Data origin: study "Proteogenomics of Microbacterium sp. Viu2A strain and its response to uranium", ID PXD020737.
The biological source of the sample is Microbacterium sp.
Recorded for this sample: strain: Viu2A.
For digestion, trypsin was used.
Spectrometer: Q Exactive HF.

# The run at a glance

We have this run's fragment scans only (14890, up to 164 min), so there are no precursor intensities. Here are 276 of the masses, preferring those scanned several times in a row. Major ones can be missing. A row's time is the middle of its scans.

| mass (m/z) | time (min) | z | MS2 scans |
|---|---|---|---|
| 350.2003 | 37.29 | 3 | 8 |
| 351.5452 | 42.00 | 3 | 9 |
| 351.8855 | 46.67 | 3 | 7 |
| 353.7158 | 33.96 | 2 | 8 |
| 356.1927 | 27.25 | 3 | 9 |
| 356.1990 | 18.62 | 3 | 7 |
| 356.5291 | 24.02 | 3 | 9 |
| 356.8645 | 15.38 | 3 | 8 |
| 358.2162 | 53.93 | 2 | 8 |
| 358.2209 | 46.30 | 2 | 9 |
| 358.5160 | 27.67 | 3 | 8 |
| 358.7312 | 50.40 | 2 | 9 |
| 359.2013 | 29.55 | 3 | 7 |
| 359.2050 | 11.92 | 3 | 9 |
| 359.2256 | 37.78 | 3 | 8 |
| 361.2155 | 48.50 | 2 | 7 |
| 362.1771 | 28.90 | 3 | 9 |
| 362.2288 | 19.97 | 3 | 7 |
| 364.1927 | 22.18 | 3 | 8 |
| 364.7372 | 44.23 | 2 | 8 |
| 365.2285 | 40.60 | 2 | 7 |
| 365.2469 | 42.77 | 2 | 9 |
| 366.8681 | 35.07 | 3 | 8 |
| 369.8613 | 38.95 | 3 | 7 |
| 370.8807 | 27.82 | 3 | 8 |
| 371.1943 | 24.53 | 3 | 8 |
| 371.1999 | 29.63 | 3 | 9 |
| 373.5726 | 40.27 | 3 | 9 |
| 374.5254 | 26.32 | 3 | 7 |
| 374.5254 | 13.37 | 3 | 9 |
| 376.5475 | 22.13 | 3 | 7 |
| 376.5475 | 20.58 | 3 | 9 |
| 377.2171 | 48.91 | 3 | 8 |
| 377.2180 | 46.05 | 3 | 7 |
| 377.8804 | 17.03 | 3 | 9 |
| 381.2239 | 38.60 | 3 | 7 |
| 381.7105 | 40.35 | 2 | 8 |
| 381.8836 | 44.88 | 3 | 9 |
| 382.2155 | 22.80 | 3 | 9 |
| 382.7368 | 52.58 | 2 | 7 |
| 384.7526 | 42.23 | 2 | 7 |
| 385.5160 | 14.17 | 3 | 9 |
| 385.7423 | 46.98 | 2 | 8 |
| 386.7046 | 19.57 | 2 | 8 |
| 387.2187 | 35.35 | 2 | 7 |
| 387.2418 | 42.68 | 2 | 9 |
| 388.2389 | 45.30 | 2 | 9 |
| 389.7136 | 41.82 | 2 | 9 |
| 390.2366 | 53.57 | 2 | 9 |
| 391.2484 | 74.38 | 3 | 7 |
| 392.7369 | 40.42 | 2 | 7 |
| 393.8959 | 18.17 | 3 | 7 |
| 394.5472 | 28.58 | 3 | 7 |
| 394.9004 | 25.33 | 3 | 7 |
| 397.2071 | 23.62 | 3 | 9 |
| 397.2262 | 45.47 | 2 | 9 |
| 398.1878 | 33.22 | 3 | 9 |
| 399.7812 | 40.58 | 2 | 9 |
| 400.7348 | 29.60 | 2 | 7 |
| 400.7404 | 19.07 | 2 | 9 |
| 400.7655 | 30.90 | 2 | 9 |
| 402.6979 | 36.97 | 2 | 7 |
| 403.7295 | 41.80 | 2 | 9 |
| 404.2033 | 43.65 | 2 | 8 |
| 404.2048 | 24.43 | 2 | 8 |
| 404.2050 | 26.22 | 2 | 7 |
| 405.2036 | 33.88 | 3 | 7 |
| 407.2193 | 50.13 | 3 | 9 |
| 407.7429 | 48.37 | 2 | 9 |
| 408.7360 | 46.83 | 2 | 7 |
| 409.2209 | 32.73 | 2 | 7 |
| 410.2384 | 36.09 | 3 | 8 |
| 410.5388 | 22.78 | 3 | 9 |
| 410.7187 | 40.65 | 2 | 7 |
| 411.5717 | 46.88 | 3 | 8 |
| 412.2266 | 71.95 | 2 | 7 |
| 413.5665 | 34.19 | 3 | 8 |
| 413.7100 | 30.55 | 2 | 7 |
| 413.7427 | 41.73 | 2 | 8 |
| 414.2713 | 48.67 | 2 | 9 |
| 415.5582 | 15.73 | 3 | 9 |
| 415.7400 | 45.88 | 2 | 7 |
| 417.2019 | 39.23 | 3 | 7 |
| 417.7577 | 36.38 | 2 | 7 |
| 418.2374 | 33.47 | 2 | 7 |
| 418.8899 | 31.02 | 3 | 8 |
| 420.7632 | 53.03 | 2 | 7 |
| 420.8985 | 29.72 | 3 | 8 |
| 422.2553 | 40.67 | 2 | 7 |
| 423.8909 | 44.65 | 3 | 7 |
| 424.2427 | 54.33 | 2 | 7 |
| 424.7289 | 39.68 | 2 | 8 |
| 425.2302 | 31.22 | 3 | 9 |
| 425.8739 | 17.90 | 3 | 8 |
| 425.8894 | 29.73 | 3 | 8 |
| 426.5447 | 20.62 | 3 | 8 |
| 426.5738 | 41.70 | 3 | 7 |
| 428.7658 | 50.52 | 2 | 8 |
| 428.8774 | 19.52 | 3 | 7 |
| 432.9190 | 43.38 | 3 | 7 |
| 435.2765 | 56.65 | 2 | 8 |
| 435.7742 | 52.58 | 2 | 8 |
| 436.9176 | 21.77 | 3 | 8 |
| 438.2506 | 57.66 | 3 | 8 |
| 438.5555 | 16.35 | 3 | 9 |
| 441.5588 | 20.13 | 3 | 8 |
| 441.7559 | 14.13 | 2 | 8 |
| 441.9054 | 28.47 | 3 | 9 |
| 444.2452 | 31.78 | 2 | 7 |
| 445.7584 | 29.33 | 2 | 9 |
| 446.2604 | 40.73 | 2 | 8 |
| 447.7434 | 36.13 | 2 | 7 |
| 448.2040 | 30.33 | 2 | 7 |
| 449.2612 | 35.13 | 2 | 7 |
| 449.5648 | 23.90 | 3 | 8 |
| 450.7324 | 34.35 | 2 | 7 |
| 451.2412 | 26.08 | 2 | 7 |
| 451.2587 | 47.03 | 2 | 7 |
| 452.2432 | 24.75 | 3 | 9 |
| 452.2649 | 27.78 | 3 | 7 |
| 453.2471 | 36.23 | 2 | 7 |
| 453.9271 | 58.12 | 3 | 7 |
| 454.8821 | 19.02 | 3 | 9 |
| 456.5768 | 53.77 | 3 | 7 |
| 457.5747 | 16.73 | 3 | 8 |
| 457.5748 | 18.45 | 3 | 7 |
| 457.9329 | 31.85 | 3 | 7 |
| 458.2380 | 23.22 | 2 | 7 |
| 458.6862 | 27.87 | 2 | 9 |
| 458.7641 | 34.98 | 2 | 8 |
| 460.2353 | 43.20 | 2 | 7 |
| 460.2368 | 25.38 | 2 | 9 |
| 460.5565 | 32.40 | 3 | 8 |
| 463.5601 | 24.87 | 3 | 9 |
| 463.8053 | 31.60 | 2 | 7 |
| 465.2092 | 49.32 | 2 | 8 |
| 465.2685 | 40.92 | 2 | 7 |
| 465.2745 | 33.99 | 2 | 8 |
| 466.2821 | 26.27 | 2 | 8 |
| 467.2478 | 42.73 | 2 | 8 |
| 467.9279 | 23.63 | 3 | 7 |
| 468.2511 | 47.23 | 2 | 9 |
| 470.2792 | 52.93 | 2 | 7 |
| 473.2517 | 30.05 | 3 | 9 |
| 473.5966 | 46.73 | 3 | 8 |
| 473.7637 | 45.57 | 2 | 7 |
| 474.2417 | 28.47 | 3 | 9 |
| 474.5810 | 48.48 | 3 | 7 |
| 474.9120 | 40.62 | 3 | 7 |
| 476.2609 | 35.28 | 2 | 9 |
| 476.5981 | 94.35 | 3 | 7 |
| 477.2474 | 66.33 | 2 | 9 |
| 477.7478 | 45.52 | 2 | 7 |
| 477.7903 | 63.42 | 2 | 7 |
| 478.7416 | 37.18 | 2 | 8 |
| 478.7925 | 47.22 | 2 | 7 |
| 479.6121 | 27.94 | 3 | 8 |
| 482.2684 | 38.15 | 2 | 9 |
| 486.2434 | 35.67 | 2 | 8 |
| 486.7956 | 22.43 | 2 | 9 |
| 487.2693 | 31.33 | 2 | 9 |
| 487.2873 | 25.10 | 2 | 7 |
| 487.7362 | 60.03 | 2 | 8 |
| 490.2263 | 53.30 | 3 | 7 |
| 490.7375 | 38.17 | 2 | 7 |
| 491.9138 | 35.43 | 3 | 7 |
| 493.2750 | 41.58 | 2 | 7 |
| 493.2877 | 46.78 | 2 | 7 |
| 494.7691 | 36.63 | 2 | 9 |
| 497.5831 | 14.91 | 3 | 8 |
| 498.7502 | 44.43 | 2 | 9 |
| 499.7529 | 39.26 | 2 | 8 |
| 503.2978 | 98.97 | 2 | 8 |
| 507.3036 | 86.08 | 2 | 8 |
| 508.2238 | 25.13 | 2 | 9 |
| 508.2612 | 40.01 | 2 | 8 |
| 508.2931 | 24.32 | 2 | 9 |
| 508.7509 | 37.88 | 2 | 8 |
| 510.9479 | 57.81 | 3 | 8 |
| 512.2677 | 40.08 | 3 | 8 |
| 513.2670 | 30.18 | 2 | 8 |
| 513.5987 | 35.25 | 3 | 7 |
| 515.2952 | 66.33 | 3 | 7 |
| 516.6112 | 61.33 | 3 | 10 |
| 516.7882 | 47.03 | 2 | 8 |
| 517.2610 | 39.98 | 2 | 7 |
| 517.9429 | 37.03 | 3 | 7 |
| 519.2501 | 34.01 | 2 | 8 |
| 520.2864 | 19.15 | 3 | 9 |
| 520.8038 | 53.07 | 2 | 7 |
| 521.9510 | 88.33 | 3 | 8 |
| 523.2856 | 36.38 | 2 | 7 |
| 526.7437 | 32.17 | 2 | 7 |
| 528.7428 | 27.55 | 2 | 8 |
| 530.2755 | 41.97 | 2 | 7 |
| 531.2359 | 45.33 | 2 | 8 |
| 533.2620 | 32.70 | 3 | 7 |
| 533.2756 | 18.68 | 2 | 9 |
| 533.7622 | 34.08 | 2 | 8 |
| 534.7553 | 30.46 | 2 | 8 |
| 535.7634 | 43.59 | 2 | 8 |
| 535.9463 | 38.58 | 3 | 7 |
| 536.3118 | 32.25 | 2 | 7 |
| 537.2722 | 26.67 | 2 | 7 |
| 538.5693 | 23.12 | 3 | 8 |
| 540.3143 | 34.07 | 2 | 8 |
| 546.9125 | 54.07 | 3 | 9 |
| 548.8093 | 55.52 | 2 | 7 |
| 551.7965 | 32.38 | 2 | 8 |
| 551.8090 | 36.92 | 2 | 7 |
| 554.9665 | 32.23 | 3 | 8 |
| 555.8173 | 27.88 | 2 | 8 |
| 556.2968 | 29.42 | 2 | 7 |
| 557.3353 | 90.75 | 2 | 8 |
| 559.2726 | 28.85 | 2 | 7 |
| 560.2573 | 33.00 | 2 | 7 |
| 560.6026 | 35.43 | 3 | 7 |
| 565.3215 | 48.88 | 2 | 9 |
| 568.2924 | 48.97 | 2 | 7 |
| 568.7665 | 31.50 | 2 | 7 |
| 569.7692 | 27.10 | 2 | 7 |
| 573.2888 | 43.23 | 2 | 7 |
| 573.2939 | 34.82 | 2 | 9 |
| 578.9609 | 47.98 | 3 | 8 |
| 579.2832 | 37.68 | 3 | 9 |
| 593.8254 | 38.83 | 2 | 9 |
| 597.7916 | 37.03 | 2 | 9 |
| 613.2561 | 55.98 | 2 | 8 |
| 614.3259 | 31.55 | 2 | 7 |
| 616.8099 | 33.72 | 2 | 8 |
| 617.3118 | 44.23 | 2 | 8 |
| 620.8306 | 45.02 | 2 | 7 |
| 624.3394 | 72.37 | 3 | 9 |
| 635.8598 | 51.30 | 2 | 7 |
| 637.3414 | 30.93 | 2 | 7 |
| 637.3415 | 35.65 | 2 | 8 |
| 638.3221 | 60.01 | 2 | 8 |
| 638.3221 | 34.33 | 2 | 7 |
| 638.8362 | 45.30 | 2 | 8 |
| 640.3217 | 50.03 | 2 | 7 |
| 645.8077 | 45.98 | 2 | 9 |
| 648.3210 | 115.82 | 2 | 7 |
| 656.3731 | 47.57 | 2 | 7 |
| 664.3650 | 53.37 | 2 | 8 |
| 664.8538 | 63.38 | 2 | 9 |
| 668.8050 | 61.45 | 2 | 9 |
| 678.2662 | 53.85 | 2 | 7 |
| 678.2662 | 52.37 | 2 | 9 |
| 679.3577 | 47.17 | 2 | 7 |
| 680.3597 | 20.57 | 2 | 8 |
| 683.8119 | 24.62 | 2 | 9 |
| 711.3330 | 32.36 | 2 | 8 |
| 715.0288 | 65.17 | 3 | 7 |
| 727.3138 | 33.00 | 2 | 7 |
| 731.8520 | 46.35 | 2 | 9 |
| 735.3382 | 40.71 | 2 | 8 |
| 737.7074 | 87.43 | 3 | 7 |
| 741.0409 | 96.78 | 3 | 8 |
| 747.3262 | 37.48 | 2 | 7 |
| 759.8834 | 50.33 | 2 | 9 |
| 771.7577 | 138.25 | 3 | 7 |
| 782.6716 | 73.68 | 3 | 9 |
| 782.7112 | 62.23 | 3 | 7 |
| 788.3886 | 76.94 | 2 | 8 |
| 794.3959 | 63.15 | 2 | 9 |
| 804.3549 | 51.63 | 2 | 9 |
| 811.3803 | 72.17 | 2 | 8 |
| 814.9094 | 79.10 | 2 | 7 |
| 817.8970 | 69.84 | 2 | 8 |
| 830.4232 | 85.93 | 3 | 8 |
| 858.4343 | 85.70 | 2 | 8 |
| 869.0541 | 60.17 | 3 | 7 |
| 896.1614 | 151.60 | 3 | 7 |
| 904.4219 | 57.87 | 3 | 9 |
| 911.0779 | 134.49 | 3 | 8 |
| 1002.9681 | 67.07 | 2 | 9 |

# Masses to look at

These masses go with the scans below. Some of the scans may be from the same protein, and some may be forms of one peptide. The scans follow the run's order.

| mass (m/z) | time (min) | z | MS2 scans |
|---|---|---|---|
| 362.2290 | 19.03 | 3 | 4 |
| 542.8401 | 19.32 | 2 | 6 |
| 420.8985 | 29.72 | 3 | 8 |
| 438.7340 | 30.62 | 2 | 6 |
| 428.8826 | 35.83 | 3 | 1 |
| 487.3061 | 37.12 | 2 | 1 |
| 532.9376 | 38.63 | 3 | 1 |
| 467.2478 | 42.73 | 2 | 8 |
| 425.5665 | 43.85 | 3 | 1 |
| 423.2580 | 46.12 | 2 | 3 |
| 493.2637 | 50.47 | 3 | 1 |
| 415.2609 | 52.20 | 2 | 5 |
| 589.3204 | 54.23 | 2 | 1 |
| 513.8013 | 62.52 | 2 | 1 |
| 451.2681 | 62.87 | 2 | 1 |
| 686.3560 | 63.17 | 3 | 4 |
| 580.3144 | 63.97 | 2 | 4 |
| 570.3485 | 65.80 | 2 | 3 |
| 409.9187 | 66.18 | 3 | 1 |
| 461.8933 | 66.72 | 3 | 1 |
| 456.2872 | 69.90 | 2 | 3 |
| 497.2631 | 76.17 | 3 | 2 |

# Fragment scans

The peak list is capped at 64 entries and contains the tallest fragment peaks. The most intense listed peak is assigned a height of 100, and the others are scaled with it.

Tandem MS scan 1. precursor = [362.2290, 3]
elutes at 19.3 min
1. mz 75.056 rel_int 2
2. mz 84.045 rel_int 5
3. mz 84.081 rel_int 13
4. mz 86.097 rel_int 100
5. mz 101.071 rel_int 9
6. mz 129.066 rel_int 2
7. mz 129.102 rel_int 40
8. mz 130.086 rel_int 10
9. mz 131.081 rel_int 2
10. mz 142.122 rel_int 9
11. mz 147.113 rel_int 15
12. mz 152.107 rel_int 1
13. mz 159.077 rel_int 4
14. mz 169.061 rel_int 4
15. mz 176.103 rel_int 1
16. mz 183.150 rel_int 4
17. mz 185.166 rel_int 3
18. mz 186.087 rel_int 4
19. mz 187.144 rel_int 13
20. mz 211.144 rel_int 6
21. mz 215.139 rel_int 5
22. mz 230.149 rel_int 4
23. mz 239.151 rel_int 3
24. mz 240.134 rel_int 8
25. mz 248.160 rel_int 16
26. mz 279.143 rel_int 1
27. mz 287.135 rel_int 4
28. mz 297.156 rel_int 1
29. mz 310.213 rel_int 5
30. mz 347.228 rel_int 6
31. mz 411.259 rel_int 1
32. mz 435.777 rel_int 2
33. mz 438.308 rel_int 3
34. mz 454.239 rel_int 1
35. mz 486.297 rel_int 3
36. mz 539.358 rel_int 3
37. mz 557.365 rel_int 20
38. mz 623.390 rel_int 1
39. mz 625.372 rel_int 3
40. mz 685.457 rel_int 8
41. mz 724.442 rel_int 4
Sequences that fit:
* ITGQKPIVTK (confidence 0.99)
Source protein: 50S ribosomal protein L5 (rplE, A0ACD4B3S2, Microbacterium maritypicum)
Explained peaks: {"86.097": "L/I immonium", "129.102": "y1-H2O+", "557.365": "y5+", "248.160": "y2+", "147.113": "y1+", "84.081": "K-NH3 immonium", "187.144": "a2+", "130.086": "y1-NH3+", "101.071": "Q immonium", "685.457": "y6+", "347.228": "y3+", "211.144": "PI internal", "310.213": "PIV internal", "215.139": "b2+", "84.045": "Q-NH3 immonium", "183.150": "PI-CO internal", "186.087": "GQ internal", "287.135": "TGQ internal", "230.149": "y2-H2O+", "159.077": "TG internal", "438.308": "KPIV internal", "625.372": "b6+", "539.358": "y5-H2O+", "486.297": "y9++", "131.081": "TG-CO internal", "435.777": "y8++", "411.259": "PIVT internal"}

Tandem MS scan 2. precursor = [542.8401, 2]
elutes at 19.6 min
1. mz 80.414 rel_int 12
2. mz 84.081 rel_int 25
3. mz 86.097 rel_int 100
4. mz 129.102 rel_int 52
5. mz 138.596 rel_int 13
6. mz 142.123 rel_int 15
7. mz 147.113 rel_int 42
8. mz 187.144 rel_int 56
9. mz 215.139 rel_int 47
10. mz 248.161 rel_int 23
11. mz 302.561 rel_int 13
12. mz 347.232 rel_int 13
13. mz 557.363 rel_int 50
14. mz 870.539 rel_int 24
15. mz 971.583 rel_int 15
The same neutral mass as scan 1, at another charge and at about the same time. The peaks in common include that scan's b2+, y1+, y2+, y3+ and y5+.
Sequences that fit:
* ITGQKPIVTK (confidence 0.99)
Source protein: 50S ribosomal protein L5 (rplE, A0ACD4B3S2, Microbacterium maritypicum)
Explained peaks: {"86.097": "L/I immonium", "187.144": "a2+", "129.102": "y1-H2O+", "557.363": "y5+", "215.139": "b2+", "147.113": "y1+", "84.081": "K-NH3 immonium", "870.539": "y8+", "248.161": "y2+", "971.583": "y9+", "347.232": "y3+"}

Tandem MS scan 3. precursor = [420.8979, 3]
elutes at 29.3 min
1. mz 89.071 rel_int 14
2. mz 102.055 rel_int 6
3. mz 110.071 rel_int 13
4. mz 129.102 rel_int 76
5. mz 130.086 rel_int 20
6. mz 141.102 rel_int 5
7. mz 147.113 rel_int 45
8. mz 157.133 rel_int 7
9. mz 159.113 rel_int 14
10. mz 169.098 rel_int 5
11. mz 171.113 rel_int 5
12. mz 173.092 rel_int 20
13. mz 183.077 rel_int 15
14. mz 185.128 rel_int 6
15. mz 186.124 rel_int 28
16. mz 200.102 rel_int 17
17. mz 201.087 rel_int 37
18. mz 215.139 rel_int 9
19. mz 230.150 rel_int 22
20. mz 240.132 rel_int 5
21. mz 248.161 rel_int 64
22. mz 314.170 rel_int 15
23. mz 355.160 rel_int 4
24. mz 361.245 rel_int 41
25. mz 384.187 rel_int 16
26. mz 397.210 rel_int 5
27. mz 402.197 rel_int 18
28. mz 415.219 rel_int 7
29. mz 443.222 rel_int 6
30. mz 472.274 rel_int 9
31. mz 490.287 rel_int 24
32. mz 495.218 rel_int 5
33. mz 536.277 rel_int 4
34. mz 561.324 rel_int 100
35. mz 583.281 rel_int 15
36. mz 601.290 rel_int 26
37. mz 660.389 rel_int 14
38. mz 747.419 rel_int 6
Sequences that fit:
* AQKDASVAELTK (confidence 0.99)
Source protein: 50S ribosomal protein L10 (rplJ, A0ACD4B453, Microbacterium maritypicum)
Explained peaks: {"561.324": "y5+", "129.102": "y1-H2O+", "248.161": "y2+", "147.113": "y1+", "361.245": "y3+", "201.087": "AE internal", "601.290": "b6+", "490.287": "y4+", "230.150": "y2-H2O+", "130.086": "y1-NH3+", "173.092": "AE-CO internal", "402.197": "KDAS internal", "200.102": "b2+", "314.170": "AEL internal", "583.281": "b6-H2O+", "183.077": "b2-NH3+", "660.389": "y6+", "215.139": "LT internal", "472.274": "y4-H2O+", "415.219": "parent-NH3+++", "102.055": "E immonium", "747.419": "y7+", "443.222": "b4+", "171.113": "VA internal"}

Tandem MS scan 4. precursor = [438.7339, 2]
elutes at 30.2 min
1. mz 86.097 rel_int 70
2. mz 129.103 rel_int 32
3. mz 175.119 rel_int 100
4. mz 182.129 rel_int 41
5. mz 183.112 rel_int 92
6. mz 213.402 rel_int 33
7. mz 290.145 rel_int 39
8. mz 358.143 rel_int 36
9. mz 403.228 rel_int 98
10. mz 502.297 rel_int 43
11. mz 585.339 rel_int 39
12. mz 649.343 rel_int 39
Sequences that fit:
* QVM[+15.9949]VIDR (confidence 0.99)
Source protein: ferredoxin--NADP(+) reductase (PWF71_13845, A0AAJ5SKX8, Microbacterium maritypicum)
Explained peaks: {"175.119": "y1+", "403.228": "y3+", "86.097": "L/I immonium", "502.297": "y4+", "290.145": "y2+", "358.143": "b3-NH3+"}

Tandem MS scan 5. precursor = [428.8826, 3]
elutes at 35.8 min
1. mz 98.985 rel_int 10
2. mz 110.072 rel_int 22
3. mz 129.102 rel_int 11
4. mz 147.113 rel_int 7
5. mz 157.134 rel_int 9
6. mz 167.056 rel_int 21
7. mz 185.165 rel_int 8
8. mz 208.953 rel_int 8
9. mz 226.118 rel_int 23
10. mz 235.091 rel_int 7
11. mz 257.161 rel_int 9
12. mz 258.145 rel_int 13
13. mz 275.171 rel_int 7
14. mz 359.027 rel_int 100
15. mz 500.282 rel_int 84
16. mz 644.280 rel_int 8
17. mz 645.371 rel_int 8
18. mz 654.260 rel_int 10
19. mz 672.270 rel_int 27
Sequences that fit:
* HSFADGGIPQQK (confidence 0.90)
Source protein: DNA gyrase subunit B (gyrB, A0A4Y4B511, Microbacterium maritypicum)
Explained peaks: {"500.282": "y4+", "672.270": "b7+", "226.118": "PQ internal", "110.072": "H immonium", "258.145": "y2-NH3+", "129.102": "y1-H2O+", "654.260": "b7-H2O+", "257.161": "y2-H2O+", "644.280": "a7+", "275.171": "y2+", "147.113": "y1+"}

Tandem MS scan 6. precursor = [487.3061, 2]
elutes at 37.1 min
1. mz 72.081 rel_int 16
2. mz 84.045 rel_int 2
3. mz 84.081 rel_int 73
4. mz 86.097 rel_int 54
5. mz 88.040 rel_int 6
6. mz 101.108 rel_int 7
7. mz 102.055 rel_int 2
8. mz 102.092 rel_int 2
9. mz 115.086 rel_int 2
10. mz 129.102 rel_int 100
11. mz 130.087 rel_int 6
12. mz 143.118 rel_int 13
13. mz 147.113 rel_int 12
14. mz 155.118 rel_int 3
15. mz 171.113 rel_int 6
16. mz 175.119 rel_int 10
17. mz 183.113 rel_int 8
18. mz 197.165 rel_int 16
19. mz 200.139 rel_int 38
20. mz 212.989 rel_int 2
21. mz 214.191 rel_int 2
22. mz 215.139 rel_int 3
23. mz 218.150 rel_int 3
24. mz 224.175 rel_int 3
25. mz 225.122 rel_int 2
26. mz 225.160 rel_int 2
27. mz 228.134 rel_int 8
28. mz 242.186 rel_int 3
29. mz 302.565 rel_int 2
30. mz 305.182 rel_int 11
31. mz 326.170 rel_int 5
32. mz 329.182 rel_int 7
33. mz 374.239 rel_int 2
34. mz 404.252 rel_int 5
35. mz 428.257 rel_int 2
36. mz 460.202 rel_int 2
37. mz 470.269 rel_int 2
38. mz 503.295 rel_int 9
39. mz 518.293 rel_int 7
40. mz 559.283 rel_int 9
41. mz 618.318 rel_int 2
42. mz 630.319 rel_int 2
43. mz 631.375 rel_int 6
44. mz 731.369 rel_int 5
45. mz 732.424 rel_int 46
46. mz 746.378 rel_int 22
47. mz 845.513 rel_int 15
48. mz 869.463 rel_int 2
Sequences that fit:
* KITLNVSAK (confidence 0.99)
Source protein: 50S ribosomal protein L28 (rpmB, A0ACD4B566, Microbacterium maritypicum)
Explained peaks: {"129.102": "y1-H2O+", "84.081": "K-NH3 immonium", "86.097": "L/I immonium", "732.424": "y7+", "200.139": "y2-H2O+", "72.081": "V immonium", "845.513": "y8+", "147.113": "y1+", "305.182": "y3+", "101.108": "a1+", "518.293": "y5+", "329.182": "TLN internal", "631.375": "y6+", "130.087": "y1-NH3+", "404.252": "y4+", "224.175": "b2-H2O+", "218.150": "y2+", "242.186": "b2+", "225.160": "b2-NH3+", "214.191": "a2+"}

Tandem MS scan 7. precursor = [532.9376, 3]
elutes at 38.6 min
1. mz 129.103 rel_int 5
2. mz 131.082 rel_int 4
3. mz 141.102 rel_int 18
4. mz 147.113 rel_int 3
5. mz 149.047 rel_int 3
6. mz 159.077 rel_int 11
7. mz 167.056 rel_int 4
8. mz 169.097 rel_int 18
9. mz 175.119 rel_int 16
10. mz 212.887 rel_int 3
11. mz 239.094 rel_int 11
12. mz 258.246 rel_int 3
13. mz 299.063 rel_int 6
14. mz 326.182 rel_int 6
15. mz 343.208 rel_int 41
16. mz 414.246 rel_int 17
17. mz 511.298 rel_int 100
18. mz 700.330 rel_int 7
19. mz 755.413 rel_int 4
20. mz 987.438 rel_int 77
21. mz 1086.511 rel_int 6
Sequences that fit:
* TGELREEGDVPAPAR (confidence 0.90)
Source protein: Amidohydrolase family protein (F6W70_07970, A0AAD3X5D4, Microbacterium maritypicum)
Explained peaks: {"511.298": "y5+", "987.438": "b9+", "343.208": "y3+", "141.102": "PA-CO internal", "169.097": "PA internal", "414.246": "y4+", "175.119": "y1+", "159.077": "b2+", "1086.511": "b10+", "326.182": "y3-NH3+", "131.082": "a2+"}

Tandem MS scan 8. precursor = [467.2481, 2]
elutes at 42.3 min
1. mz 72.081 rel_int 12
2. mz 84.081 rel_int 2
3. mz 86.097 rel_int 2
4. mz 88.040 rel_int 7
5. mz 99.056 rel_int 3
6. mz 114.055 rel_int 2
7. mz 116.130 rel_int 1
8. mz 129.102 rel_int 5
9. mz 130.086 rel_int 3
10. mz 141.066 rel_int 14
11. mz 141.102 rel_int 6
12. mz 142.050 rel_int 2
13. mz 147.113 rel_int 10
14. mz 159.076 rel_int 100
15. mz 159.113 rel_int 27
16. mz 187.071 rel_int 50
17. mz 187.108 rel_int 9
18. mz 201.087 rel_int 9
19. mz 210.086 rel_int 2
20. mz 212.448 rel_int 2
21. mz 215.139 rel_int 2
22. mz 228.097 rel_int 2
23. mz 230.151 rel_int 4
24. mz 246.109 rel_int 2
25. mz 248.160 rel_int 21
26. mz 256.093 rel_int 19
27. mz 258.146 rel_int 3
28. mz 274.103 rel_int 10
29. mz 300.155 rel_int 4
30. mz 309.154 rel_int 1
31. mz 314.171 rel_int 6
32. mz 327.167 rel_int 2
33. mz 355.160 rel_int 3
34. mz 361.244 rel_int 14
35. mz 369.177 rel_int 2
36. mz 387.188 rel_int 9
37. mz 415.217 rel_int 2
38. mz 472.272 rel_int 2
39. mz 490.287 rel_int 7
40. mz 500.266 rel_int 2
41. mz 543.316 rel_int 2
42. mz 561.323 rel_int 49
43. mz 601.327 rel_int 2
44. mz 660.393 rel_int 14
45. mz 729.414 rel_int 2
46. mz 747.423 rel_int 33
Against scan 3, this peptide measures about 327.19 Da lighter. Shared peaks include that scan's y1+, y2+, y3+, y4+, y5+, y6+ and y7+. Shifted by that mass: scan 3's b6+ to 274.103 (b3+ here).
Sequences that fit:
* DASVAELTK (confidence 0.99)
Source protein: 50S ribosomal protein L10 (rplJ, A0ACD4B453, Microbacterium maritypicum)
Explained peaks: {"159.076": "a2+", "187.071": "b2+", "561.323": "y5+", "747.423": "y7+", "159.113": "SV-CO internal", "248.160": "y2+", "256.093": "b3-H2O+", "361.244": "y3+", "660.393": "y6+", "72.081": "V immonium", "147.113": "y1+", "274.103": "b3+", "187.108": "SV internal", "201.087": "AE internal", "387.188": "SVAE internal", "88.040": "a1+", "490.287": "y4+", "314.171": "AEL internal", "129.102": "y1-H2O+", "300.155": "VAE internal", "230.151": "y2-H2O+", "355.160": "b4-H2O+", "130.086": "y1-NH3+", "258.146": "ASV internal", "729.414": "y7-H2O+", "215.139": "LT internal", "472.272": "y4-H2O+", "86.097": "L/I immonium", "415.217": "AELT internal", "246.109": "a3+", "84.081": "K-NH3 immonium", "543.316": "y5-H2O+"}

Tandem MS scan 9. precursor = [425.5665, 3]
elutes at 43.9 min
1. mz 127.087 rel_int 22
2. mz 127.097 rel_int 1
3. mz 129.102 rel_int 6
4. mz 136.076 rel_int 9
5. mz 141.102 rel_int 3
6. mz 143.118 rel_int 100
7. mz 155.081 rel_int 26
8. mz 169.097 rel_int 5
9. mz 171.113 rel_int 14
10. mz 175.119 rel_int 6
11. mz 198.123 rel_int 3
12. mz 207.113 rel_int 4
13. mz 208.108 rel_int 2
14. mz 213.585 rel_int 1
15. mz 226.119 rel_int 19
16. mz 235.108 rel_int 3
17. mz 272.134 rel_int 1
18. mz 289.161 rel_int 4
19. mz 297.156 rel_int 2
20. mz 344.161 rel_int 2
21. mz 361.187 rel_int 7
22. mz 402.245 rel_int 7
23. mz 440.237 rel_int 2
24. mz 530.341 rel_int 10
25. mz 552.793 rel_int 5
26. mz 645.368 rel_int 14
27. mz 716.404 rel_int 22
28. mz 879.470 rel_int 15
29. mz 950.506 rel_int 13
Sequences that fit:
* GIGPAYADKINR (confidence 0.99)
Source protein: Adenylosuccinate synthase (NMQ05_00465, A0ACD4B5X1, Microbacterium maritypicum)
Explained peaks: {"143.118": "a2+", "155.081": "GP internal", "127.087": "GP-CO internal", "716.404": "y6+", "226.119": "GPA internal", "879.470": "y7+", "171.113": "b2+", "645.368": "y5+", "950.506": "y8+", "530.341": "y4+", "136.076": "Y immonium", "402.245": "y3+", "175.119": "y1+", "552.793": "y10++", "169.097": "PA internal", "289.161": "y2+", "207.113": "AY-CO internal", "141.102": "PA-CO internal", "235.108": "AY internal", "440.237": "y7++", "272.134": "y2-NH3+"}

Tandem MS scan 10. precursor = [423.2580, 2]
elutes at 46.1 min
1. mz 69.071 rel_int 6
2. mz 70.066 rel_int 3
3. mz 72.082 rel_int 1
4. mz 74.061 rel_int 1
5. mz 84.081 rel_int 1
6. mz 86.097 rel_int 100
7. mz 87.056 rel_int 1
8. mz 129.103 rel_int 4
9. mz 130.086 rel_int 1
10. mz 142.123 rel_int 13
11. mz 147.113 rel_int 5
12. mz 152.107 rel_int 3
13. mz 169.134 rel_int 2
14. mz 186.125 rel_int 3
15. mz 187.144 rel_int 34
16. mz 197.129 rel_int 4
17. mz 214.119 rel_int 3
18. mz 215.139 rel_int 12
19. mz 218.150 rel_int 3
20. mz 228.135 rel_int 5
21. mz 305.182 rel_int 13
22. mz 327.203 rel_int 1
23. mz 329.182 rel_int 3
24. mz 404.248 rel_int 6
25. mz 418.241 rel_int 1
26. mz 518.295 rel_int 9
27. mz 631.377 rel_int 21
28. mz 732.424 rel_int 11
Relative to scan 6, this peptide measures about 128.10 Da lighter. Shared peaks include that scan's y1+, y2+, y3+, y4+, y5+, y6+ and y7+.
Sequences that fit:
* ITLNVSAK (confidence 0.99)
Source protein: 50S ribosomal protein L28 (rpmB, A0ACD4B566, Microbacterium maritypicum)
Explained peaks: {"86.097": "L/I immonium", "187.144": "a2+", "631.377": "y6+", "305.182": "y3+", "215.139": "b2+", "732.424": "y7+", "518.295": "y5+", "404.248": "y4+", "228.135": "LN internal", "147.113": "y1+", "197.129": "b2-H2O+", "129.103": "y1-H2O+", "218.150": "y2+", "214.119": "NV internal", "329.182": "TLN internal", "186.125": "NV-CO internal", "74.061": "T immonium", "87.056": "N immonium", "72.082": "V immonium", "84.081": "K-NH3 immonium", "327.203": "LNV internal", "130.086": "y1-NH3+"}

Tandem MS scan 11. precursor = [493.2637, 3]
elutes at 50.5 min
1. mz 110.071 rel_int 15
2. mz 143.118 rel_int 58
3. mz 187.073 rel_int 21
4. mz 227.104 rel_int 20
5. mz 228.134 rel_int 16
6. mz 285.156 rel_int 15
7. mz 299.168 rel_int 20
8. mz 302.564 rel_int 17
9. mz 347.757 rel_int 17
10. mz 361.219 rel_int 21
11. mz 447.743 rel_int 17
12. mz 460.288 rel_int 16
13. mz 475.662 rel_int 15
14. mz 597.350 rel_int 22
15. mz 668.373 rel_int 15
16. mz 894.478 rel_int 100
Sequences that fit:
* ADVQGLPEAHVVSR (confidence 0.90)
Source protein: NRDE family protein (NMQ05_16665, A0ACD4B5Q3, Microbacterium maritypicum)
Explained peaks: {"894.478": "y8+", "597.350": "y5+", "187.073": "b2+", "361.219": "y3+", "227.104": "PE internal", "447.743": "y8++", "460.288": "y4+", "228.134": "VQ internal", "285.156": "VQG internal", "110.071": "H immonium"}

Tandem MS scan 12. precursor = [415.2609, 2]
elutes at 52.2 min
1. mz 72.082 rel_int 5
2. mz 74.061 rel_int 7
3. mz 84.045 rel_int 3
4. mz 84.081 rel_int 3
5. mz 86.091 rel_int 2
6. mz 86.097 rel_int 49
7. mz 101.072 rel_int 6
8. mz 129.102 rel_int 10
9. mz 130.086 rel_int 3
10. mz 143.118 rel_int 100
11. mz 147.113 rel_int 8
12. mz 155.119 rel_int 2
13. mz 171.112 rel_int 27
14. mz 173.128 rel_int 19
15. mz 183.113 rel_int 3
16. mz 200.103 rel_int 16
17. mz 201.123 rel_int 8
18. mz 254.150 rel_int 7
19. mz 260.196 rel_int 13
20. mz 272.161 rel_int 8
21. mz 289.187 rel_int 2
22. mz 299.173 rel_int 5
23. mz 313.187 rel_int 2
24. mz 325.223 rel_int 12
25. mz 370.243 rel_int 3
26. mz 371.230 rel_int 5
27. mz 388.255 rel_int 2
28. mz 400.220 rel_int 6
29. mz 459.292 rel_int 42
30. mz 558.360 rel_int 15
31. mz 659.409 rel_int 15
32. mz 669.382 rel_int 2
Sequences that fit:
* GLTVAQLK (confidence 0.99)
Source protein: 50S ribosomal protein L10 (rplJ, A0ACD4B453, Microbacterium maritypicum)
Explained peaks: {"143.118": "a2+", "86.097": "L/I immonium", "459.292": "y4+", "171.112": "b2+", "173.128": "TV-CO internal", "200.103": "AQ internal", "659.409": "y6+", "558.360": "y5+", "260.196": "y2+", "129.102": "y1-H2O+", "272.161": "b3+", "201.123": "TV internal", "147.113": "y1+", "74.061": "T immonium", "254.150": "b3-H2O+", "101.072": "Q immonium", "400.220": "TVAQ internal", "299.173": "VAQ internal", "72.082": "V immonium", "371.230": "b4+", "84.081": "K-NH3 immonium", "370.243": "y3-H2O+", "183.113": "TV-H2O internal", "130.086": "y1-NH3+", "84.045": "Q-NH3 immonium", "313.187": "AQL internal", "388.255": "y3+"}

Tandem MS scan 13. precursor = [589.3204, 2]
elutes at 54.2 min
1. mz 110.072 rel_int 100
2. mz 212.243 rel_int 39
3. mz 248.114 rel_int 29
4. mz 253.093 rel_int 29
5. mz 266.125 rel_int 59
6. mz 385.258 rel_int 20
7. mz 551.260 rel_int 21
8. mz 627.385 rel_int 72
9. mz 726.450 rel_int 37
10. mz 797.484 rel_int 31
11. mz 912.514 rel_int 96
Sequences that fit:
* GAHDAVIEIPR (confidence 0.99)
Source protein: Inorganic diphosphatase (NMQ05_02830, A0ACD4B822, Microbacterium maritypicum)
Explained peaks: {"110.072": "H immonium", "912.514": "y8+", "627.385": "y5+", "266.125": "b3+", "726.450": "y6+", "797.484": "y7+", "253.093": "HD internal", "248.114": "b3-H2O+", "551.260": "b6+", "385.258": "y3+"}

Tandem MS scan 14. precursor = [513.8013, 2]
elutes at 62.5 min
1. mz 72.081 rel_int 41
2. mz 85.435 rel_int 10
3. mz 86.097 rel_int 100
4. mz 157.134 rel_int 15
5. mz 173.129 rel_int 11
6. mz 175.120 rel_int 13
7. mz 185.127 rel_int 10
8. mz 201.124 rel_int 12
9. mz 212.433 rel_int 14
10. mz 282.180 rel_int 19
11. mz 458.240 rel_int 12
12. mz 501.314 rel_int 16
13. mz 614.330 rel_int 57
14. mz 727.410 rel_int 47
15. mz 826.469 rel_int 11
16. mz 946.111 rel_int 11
Sequences that fit:
* ISVIGVGPER (confidence 0.99)
Source protein: Adenylosuccinate synthase (NMQ05_00465, A0ACD4B5X1, Microbacterium maritypicum)
Explained peaks: {"86.097": "L/I immonium", "614.330": "y6+", "727.410": "y7+", "72.081": "V immonium", "282.180": "b3-H2O+", "175.120": "y1+", "458.240": "y4+", "201.124": "b2+", "826.469": "y8+", "173.129": "a2+"}

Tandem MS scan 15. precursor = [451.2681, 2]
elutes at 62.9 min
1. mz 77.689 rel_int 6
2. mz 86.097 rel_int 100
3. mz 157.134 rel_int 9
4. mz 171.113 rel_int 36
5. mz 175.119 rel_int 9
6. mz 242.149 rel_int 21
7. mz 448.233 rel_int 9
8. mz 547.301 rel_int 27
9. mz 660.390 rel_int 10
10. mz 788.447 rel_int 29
Sequences that fit:
* IGAIVLC[+57.0215]R (confidence 0.99)
Source protein: histidine kinase (F6W70_06040, A0AAD3X433, Microbacterium maritypicum)
Explained peaks: {"86.097": "L/I immonium", "171.113": "b2+", "788.447": "y7+", "547.301": "y4+", "242.149": "b3+", "660.390": "y5+", "175.119": "y1+", "448.233": "y3+"}

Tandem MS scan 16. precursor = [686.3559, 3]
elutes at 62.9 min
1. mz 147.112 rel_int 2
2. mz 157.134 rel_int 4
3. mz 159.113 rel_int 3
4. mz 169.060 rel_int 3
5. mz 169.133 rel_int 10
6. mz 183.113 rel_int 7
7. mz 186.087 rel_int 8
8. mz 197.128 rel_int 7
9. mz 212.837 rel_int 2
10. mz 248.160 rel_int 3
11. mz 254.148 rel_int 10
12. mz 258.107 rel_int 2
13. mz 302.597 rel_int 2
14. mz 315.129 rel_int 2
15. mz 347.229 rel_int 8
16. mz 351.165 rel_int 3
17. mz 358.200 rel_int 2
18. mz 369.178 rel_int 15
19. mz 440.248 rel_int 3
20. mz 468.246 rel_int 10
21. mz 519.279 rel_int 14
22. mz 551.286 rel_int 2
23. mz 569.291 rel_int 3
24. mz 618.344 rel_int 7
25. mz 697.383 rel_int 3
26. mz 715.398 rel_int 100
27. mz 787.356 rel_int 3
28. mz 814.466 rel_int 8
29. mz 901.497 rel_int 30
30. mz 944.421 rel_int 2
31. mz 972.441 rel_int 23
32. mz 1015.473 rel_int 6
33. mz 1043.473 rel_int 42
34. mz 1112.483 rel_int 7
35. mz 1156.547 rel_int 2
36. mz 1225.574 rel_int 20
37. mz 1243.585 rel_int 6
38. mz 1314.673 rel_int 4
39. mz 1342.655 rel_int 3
Sequences that fit:
* GQEVRDTGEAISVPVGDVTK (confidence 0.99)
Source protein: F0F1 ATP synthase subunit beta (atpD, A0ACD4B2A3, Microbacterium maritypicum)
Explained peaks: {"715.398": "y7+", "1043.473": "b10+", "901.497": "y9+", "972.441": "b9+", "1225.574": "b12-H2O+", "369.178": "PVGD internal", "519.279": "y5+", "468.246": "PVGDV internal", "169.133": "VP-CO internal", "254.148": "PVG internal", "347.229": "y3+", "186.087": "b2+", "814.466": "y8+", "197.128": "VP internal", "618.344": "y6+", "1015.473": "a10+", "1243.585": "b12+", "248.160": "y2+", "1342.655": "b13+", "569.291": "PVGDVT internal", "697.383": "y7-H2O+", "169.060": "b2-NH3+", "1156.547": "b11+", "358.200": "y7++", "147.112": "y1+", "258.107": "QE internal", "315.129": "b3+"}

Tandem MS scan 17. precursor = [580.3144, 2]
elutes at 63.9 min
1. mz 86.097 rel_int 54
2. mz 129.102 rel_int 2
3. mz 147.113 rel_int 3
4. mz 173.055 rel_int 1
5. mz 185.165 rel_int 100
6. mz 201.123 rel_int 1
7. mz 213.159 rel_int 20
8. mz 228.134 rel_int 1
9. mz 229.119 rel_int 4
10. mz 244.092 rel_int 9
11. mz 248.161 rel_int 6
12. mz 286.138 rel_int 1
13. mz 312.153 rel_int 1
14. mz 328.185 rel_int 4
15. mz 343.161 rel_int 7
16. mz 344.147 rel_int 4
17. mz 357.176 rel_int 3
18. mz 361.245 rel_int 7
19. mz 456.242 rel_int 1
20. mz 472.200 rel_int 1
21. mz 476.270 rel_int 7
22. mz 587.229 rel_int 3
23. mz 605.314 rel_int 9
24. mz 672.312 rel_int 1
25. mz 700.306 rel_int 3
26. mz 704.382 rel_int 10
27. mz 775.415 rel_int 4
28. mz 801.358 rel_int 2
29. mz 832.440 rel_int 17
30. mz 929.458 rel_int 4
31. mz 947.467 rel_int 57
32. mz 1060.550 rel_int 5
Sequences that fit:
* VIDGAVEDLTK (confidence 0.99)
Source protein: 50S ribosomal protein L5 (rplE, A0ACD4B3S2, Microbacterium maritypicum)
Explained peaks: {"185.165": "a2+", "947.467": "y9+", "86.097": "L/I immonium", "213.159": "b2+", "832.440": "y8+", "704.382": "y6+", "244.092": "DGA internal", "605.314": "y5+", "343.161": "DGAV internal", "361.245": "y3+", "476.270": "y4+", "248.161": "y2+", "1060.550": "y10+", "229.119": "ID internal", "328.185": "b3+", "344.147": "VED internal", "775.415": "y7+", "929.458": "y9-H2O+", "147.113": "y1+", "357.176": "IDGA internal", "129.102": "y1-H2O+", "201.123": "ID-CO internal", "173.055": "DG internal", "228.134": "GAV internal", "286.138": "IDG internal", "456.242": "b5+"}

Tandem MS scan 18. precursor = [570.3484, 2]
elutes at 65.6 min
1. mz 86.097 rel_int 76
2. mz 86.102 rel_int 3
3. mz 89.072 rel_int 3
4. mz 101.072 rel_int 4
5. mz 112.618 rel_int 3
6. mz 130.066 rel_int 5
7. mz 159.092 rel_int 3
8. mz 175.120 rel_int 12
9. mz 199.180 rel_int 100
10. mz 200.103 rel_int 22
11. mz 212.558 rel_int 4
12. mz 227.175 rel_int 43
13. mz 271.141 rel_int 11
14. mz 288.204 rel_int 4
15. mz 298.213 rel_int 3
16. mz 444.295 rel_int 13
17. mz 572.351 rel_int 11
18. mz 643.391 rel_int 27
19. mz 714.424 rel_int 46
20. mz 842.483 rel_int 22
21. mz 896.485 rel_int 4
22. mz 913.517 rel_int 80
Sequences that fit:
* LIAQAAQGVLR (confidence 0.99)
Source protein: NAD-dependent succinate-semialdehyde dehydrogenase (NMQ05_14295, A0ACD4B3R4, Microbacterium maritypicum)
Explained peaks: {"199.180": "a2+", "913.517": "y9+", "86.097": "L/I immonium", "714.424": "y7+", "227.175": "b2+", "643.391": "y6+", "200.103": "AQ internal", "842.483": "y8+", "444.295": "y4+", "175.120": "y1+", "572.351": "y5+", "271.141": "AQA internal", "896.485": "y9-NH3+", "101.072": "Q immonium", "288.204": "y2+", "298.213": "b3+"}

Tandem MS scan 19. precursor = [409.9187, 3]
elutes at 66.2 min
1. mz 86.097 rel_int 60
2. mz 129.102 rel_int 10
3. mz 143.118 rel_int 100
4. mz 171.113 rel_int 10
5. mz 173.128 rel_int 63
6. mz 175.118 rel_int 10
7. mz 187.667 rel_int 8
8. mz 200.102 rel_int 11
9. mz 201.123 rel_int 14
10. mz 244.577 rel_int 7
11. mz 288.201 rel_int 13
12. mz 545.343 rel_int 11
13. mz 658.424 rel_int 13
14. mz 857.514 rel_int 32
Relative to scan 12, this peptide measures about 398.23 Da heavier. The peaks in common include scan 12's b2+. Shifted by that mass: that scan's y1+ to 545.343 (y4+ here), y2+ to 658.424 (y5+ here), y4+ to 857.514 (y7+ here).
Sequences that fit:
* GLTVAQLKELR (confidence 0.99)
Source protein: 50S ribosomal protein L10 (rplJ, A0ACD4B453, Microbacterium maritypicum)
Explained peaks: {"143.118": "a2+", "173.128": "TV-CO internal", "86.097": "L/I immonium", "857.514": "y7+", "201.123": "TV internal", "288.201": "y2+", "658.424": "y5+", "545.343": "y4+", "200.102": "AQ internal", "175.118": "y1+", "171.113": "b2+"}

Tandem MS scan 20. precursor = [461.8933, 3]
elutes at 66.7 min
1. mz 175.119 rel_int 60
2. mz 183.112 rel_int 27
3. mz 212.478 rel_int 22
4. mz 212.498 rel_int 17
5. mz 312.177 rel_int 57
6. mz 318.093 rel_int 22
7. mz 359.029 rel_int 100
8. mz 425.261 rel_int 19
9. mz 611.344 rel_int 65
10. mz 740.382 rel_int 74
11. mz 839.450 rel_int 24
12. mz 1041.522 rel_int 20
Sequences that fit:
* LNDSDVEWLHR (confidence 0.99)
Source protein: histidine kinase (F6W70_06040, A0AAD3X433, Microbacterium maritypicum)
Explained peaks: {"740.382": "y5+", "611.344": "y4+", "175.119": "y1+", "312.177": "y2+", "839.450": "y6+", "318.093": "DSD internal", "425.261": "y3+"}

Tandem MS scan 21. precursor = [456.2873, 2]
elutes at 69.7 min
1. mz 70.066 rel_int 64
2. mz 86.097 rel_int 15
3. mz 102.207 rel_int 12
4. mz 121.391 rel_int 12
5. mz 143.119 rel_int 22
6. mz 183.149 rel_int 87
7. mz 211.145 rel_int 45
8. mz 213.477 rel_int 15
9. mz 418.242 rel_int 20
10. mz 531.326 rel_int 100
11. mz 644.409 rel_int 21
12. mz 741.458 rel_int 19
Sequences that fit:
* AVPILSVGR (confidence 0.99)
Source protein: histidine kinase (F6W70_06040, A0AAD3X433, Microbacterium maritypicum)
Explained peaks: {"531.326": "y5+", "183.149": "PI-CO internal", "70.066": "P immonium", "211.145": "PI internal", "143.119": "a2+", "644.409": "y6+", "418.242": "y4+", "741.458": "y7+", "86.097": "L/I immonium"}

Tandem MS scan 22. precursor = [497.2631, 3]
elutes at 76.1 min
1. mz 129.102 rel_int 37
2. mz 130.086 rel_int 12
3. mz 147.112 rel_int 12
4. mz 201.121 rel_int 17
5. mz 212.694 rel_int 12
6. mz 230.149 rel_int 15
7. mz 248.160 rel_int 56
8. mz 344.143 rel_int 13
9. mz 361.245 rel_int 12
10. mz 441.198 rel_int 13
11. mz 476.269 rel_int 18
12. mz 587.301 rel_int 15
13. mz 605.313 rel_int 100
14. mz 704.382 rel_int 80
Compared with scan 17, the neutral mass is about 330.15 Da heavier. Recurring here: that scan's y1+, y2+, y3+, y4+, y5+ and y6+.
Sequences that fit:
* DSKVIDGAVEDLTK (confidence 0.90)
Source protein: 50S ribosomal protein L5 (rplE, A0ACD4B3S2, Microbacterium maritypicum)
Explained peaks: {"605.313": "y5+", "704.382": "y6+", "248.160": "y2+", "129.102": "y1-H2O+", "476.269": "y4+", "230.149": "y2-H2O+", "587.301": "y5-H2O+", "344.143": "VED internal", "361.245": "y3+", "130.086": "y1-NH3+", "147.112": "y1+"}

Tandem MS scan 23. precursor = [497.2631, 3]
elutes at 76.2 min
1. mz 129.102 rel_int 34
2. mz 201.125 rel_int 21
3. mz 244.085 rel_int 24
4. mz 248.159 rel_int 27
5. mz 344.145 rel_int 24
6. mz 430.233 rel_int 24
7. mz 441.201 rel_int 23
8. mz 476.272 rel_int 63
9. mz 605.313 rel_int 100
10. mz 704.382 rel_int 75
The same precursor as scan 22 and at about the same time. The peaks in common include scan 22's y2+, y4+, y5+ and y6+.
Sequences that fit:
* DSKVIDGAVEDLTK (confidence 0.90)
Source protein: 50S ribosomal protein L5 (rplE, A0ACD4B3S2, Microbacterium maritypicum)
Explained peaks: {"605.313": "y5+", "704.382": "y6+", "476.272": "y4+", "129.102": "y1-H2O+", "248.159": "y2+", "430.233": "b4+", "344.145": "VED internal"}

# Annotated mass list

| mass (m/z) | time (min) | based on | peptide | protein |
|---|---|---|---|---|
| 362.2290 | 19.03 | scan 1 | ITGQKPIVTK | rplE |
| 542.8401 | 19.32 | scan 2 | ITGQKPIVTK | rplE |
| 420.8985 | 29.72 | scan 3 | AQKDASVAELTK | rplJ |
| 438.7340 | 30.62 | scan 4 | QVM[+15.9949]VIDR | ferredoxin--NADP(+) reductase (A0AAJ5SKX8) |
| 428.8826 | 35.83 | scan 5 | HSFADGGIPQQK | gyrB |
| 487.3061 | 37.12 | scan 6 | KITLNVSAK | rpmB |
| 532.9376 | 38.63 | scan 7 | TGELREEGDVPAPAR | Amidohydrolase family protein (A0AAD3X5D4) |
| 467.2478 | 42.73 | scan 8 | DASVAELTK | rplJ |
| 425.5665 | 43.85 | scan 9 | GIGPAYADKINR | Adenylosuccinate synthase (A0ACD4B5X1) |
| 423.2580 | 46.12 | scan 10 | ITLNVSAK | rpmB |
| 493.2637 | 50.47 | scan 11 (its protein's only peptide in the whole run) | ADVQGLPEAHVVSR | NRDE family protein (A0ACD4B5Q3) (rests on one peptide) |
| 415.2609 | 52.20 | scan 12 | GLTVAQLK | rplJ |
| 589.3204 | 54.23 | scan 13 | GAHDAVIEIPR | Inorganic diphosphatase (A0ACD4B822) |
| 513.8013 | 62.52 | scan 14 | ISVIGVGPER | Adenylosuccinate synthase (A0ACD4B5X1) |
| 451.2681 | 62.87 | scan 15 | IGAIVLC[+57.0215]R | histidine kinase (A0AAD3X433) |
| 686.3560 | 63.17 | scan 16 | GQEVRDTGEAISVPVGDVTK | atpD |
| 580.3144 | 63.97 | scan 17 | VIDGAVEDLTK | rplE |
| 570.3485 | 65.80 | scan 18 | LIAQAAQGVLR | NAD-dependent succinate-semialdehyde dehydrogenase (A0ACD4B3R4) |
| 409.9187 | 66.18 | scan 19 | GLTVAQLKELR | rplJ |
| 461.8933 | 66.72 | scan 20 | LNDSDVEWLHR | histidine kinase (A0AAD3X433) |
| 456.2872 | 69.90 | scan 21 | AVPILSVGR | histidine kinase (A0AAD3X433) |
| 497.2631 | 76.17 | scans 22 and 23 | DSKVIDGAVEDLTK | rplE |

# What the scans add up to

- Scans 1, 2, 17, 22 and 23: 3 peptides of 50S ribosomal protein L5 (rplE, A0ACD4B3S2, Microbacterium maritypicum). These scans cover residues 58-81 of its 196 residues.
- Scans 3, 8, 12 and 19: 4 peptides of 50S ribosomal protein L10 (rplJ, A0ACD4B453, Microbacterium maritypicum). These scans cover residues 2-13 and 28-38 of its 162 residues.
- Scans 6 and 10: 2 peptides of 50S ribosomal protein L28 (rpmB, A0ACD4B566, Microbacterium maritypicum). These scans cover residues 46-54 of its 78 residues.
- Scans 9 and 14: 2 peptides of Adenylosuccinate synthase (NMQ05_00465, A0ACD4B5X1, Microbacterium maritypicum). These scans cover residues 131-142 and 408-417 of its 428 residues.
- Scans 15, 20 and 21: 3 peptides of histidine kinase (F6W70_06040, A0AAD3X433, Microbacterium maritypicum). These scans cover residues 14-24, 110-118 and 272-279 of its 494 residues.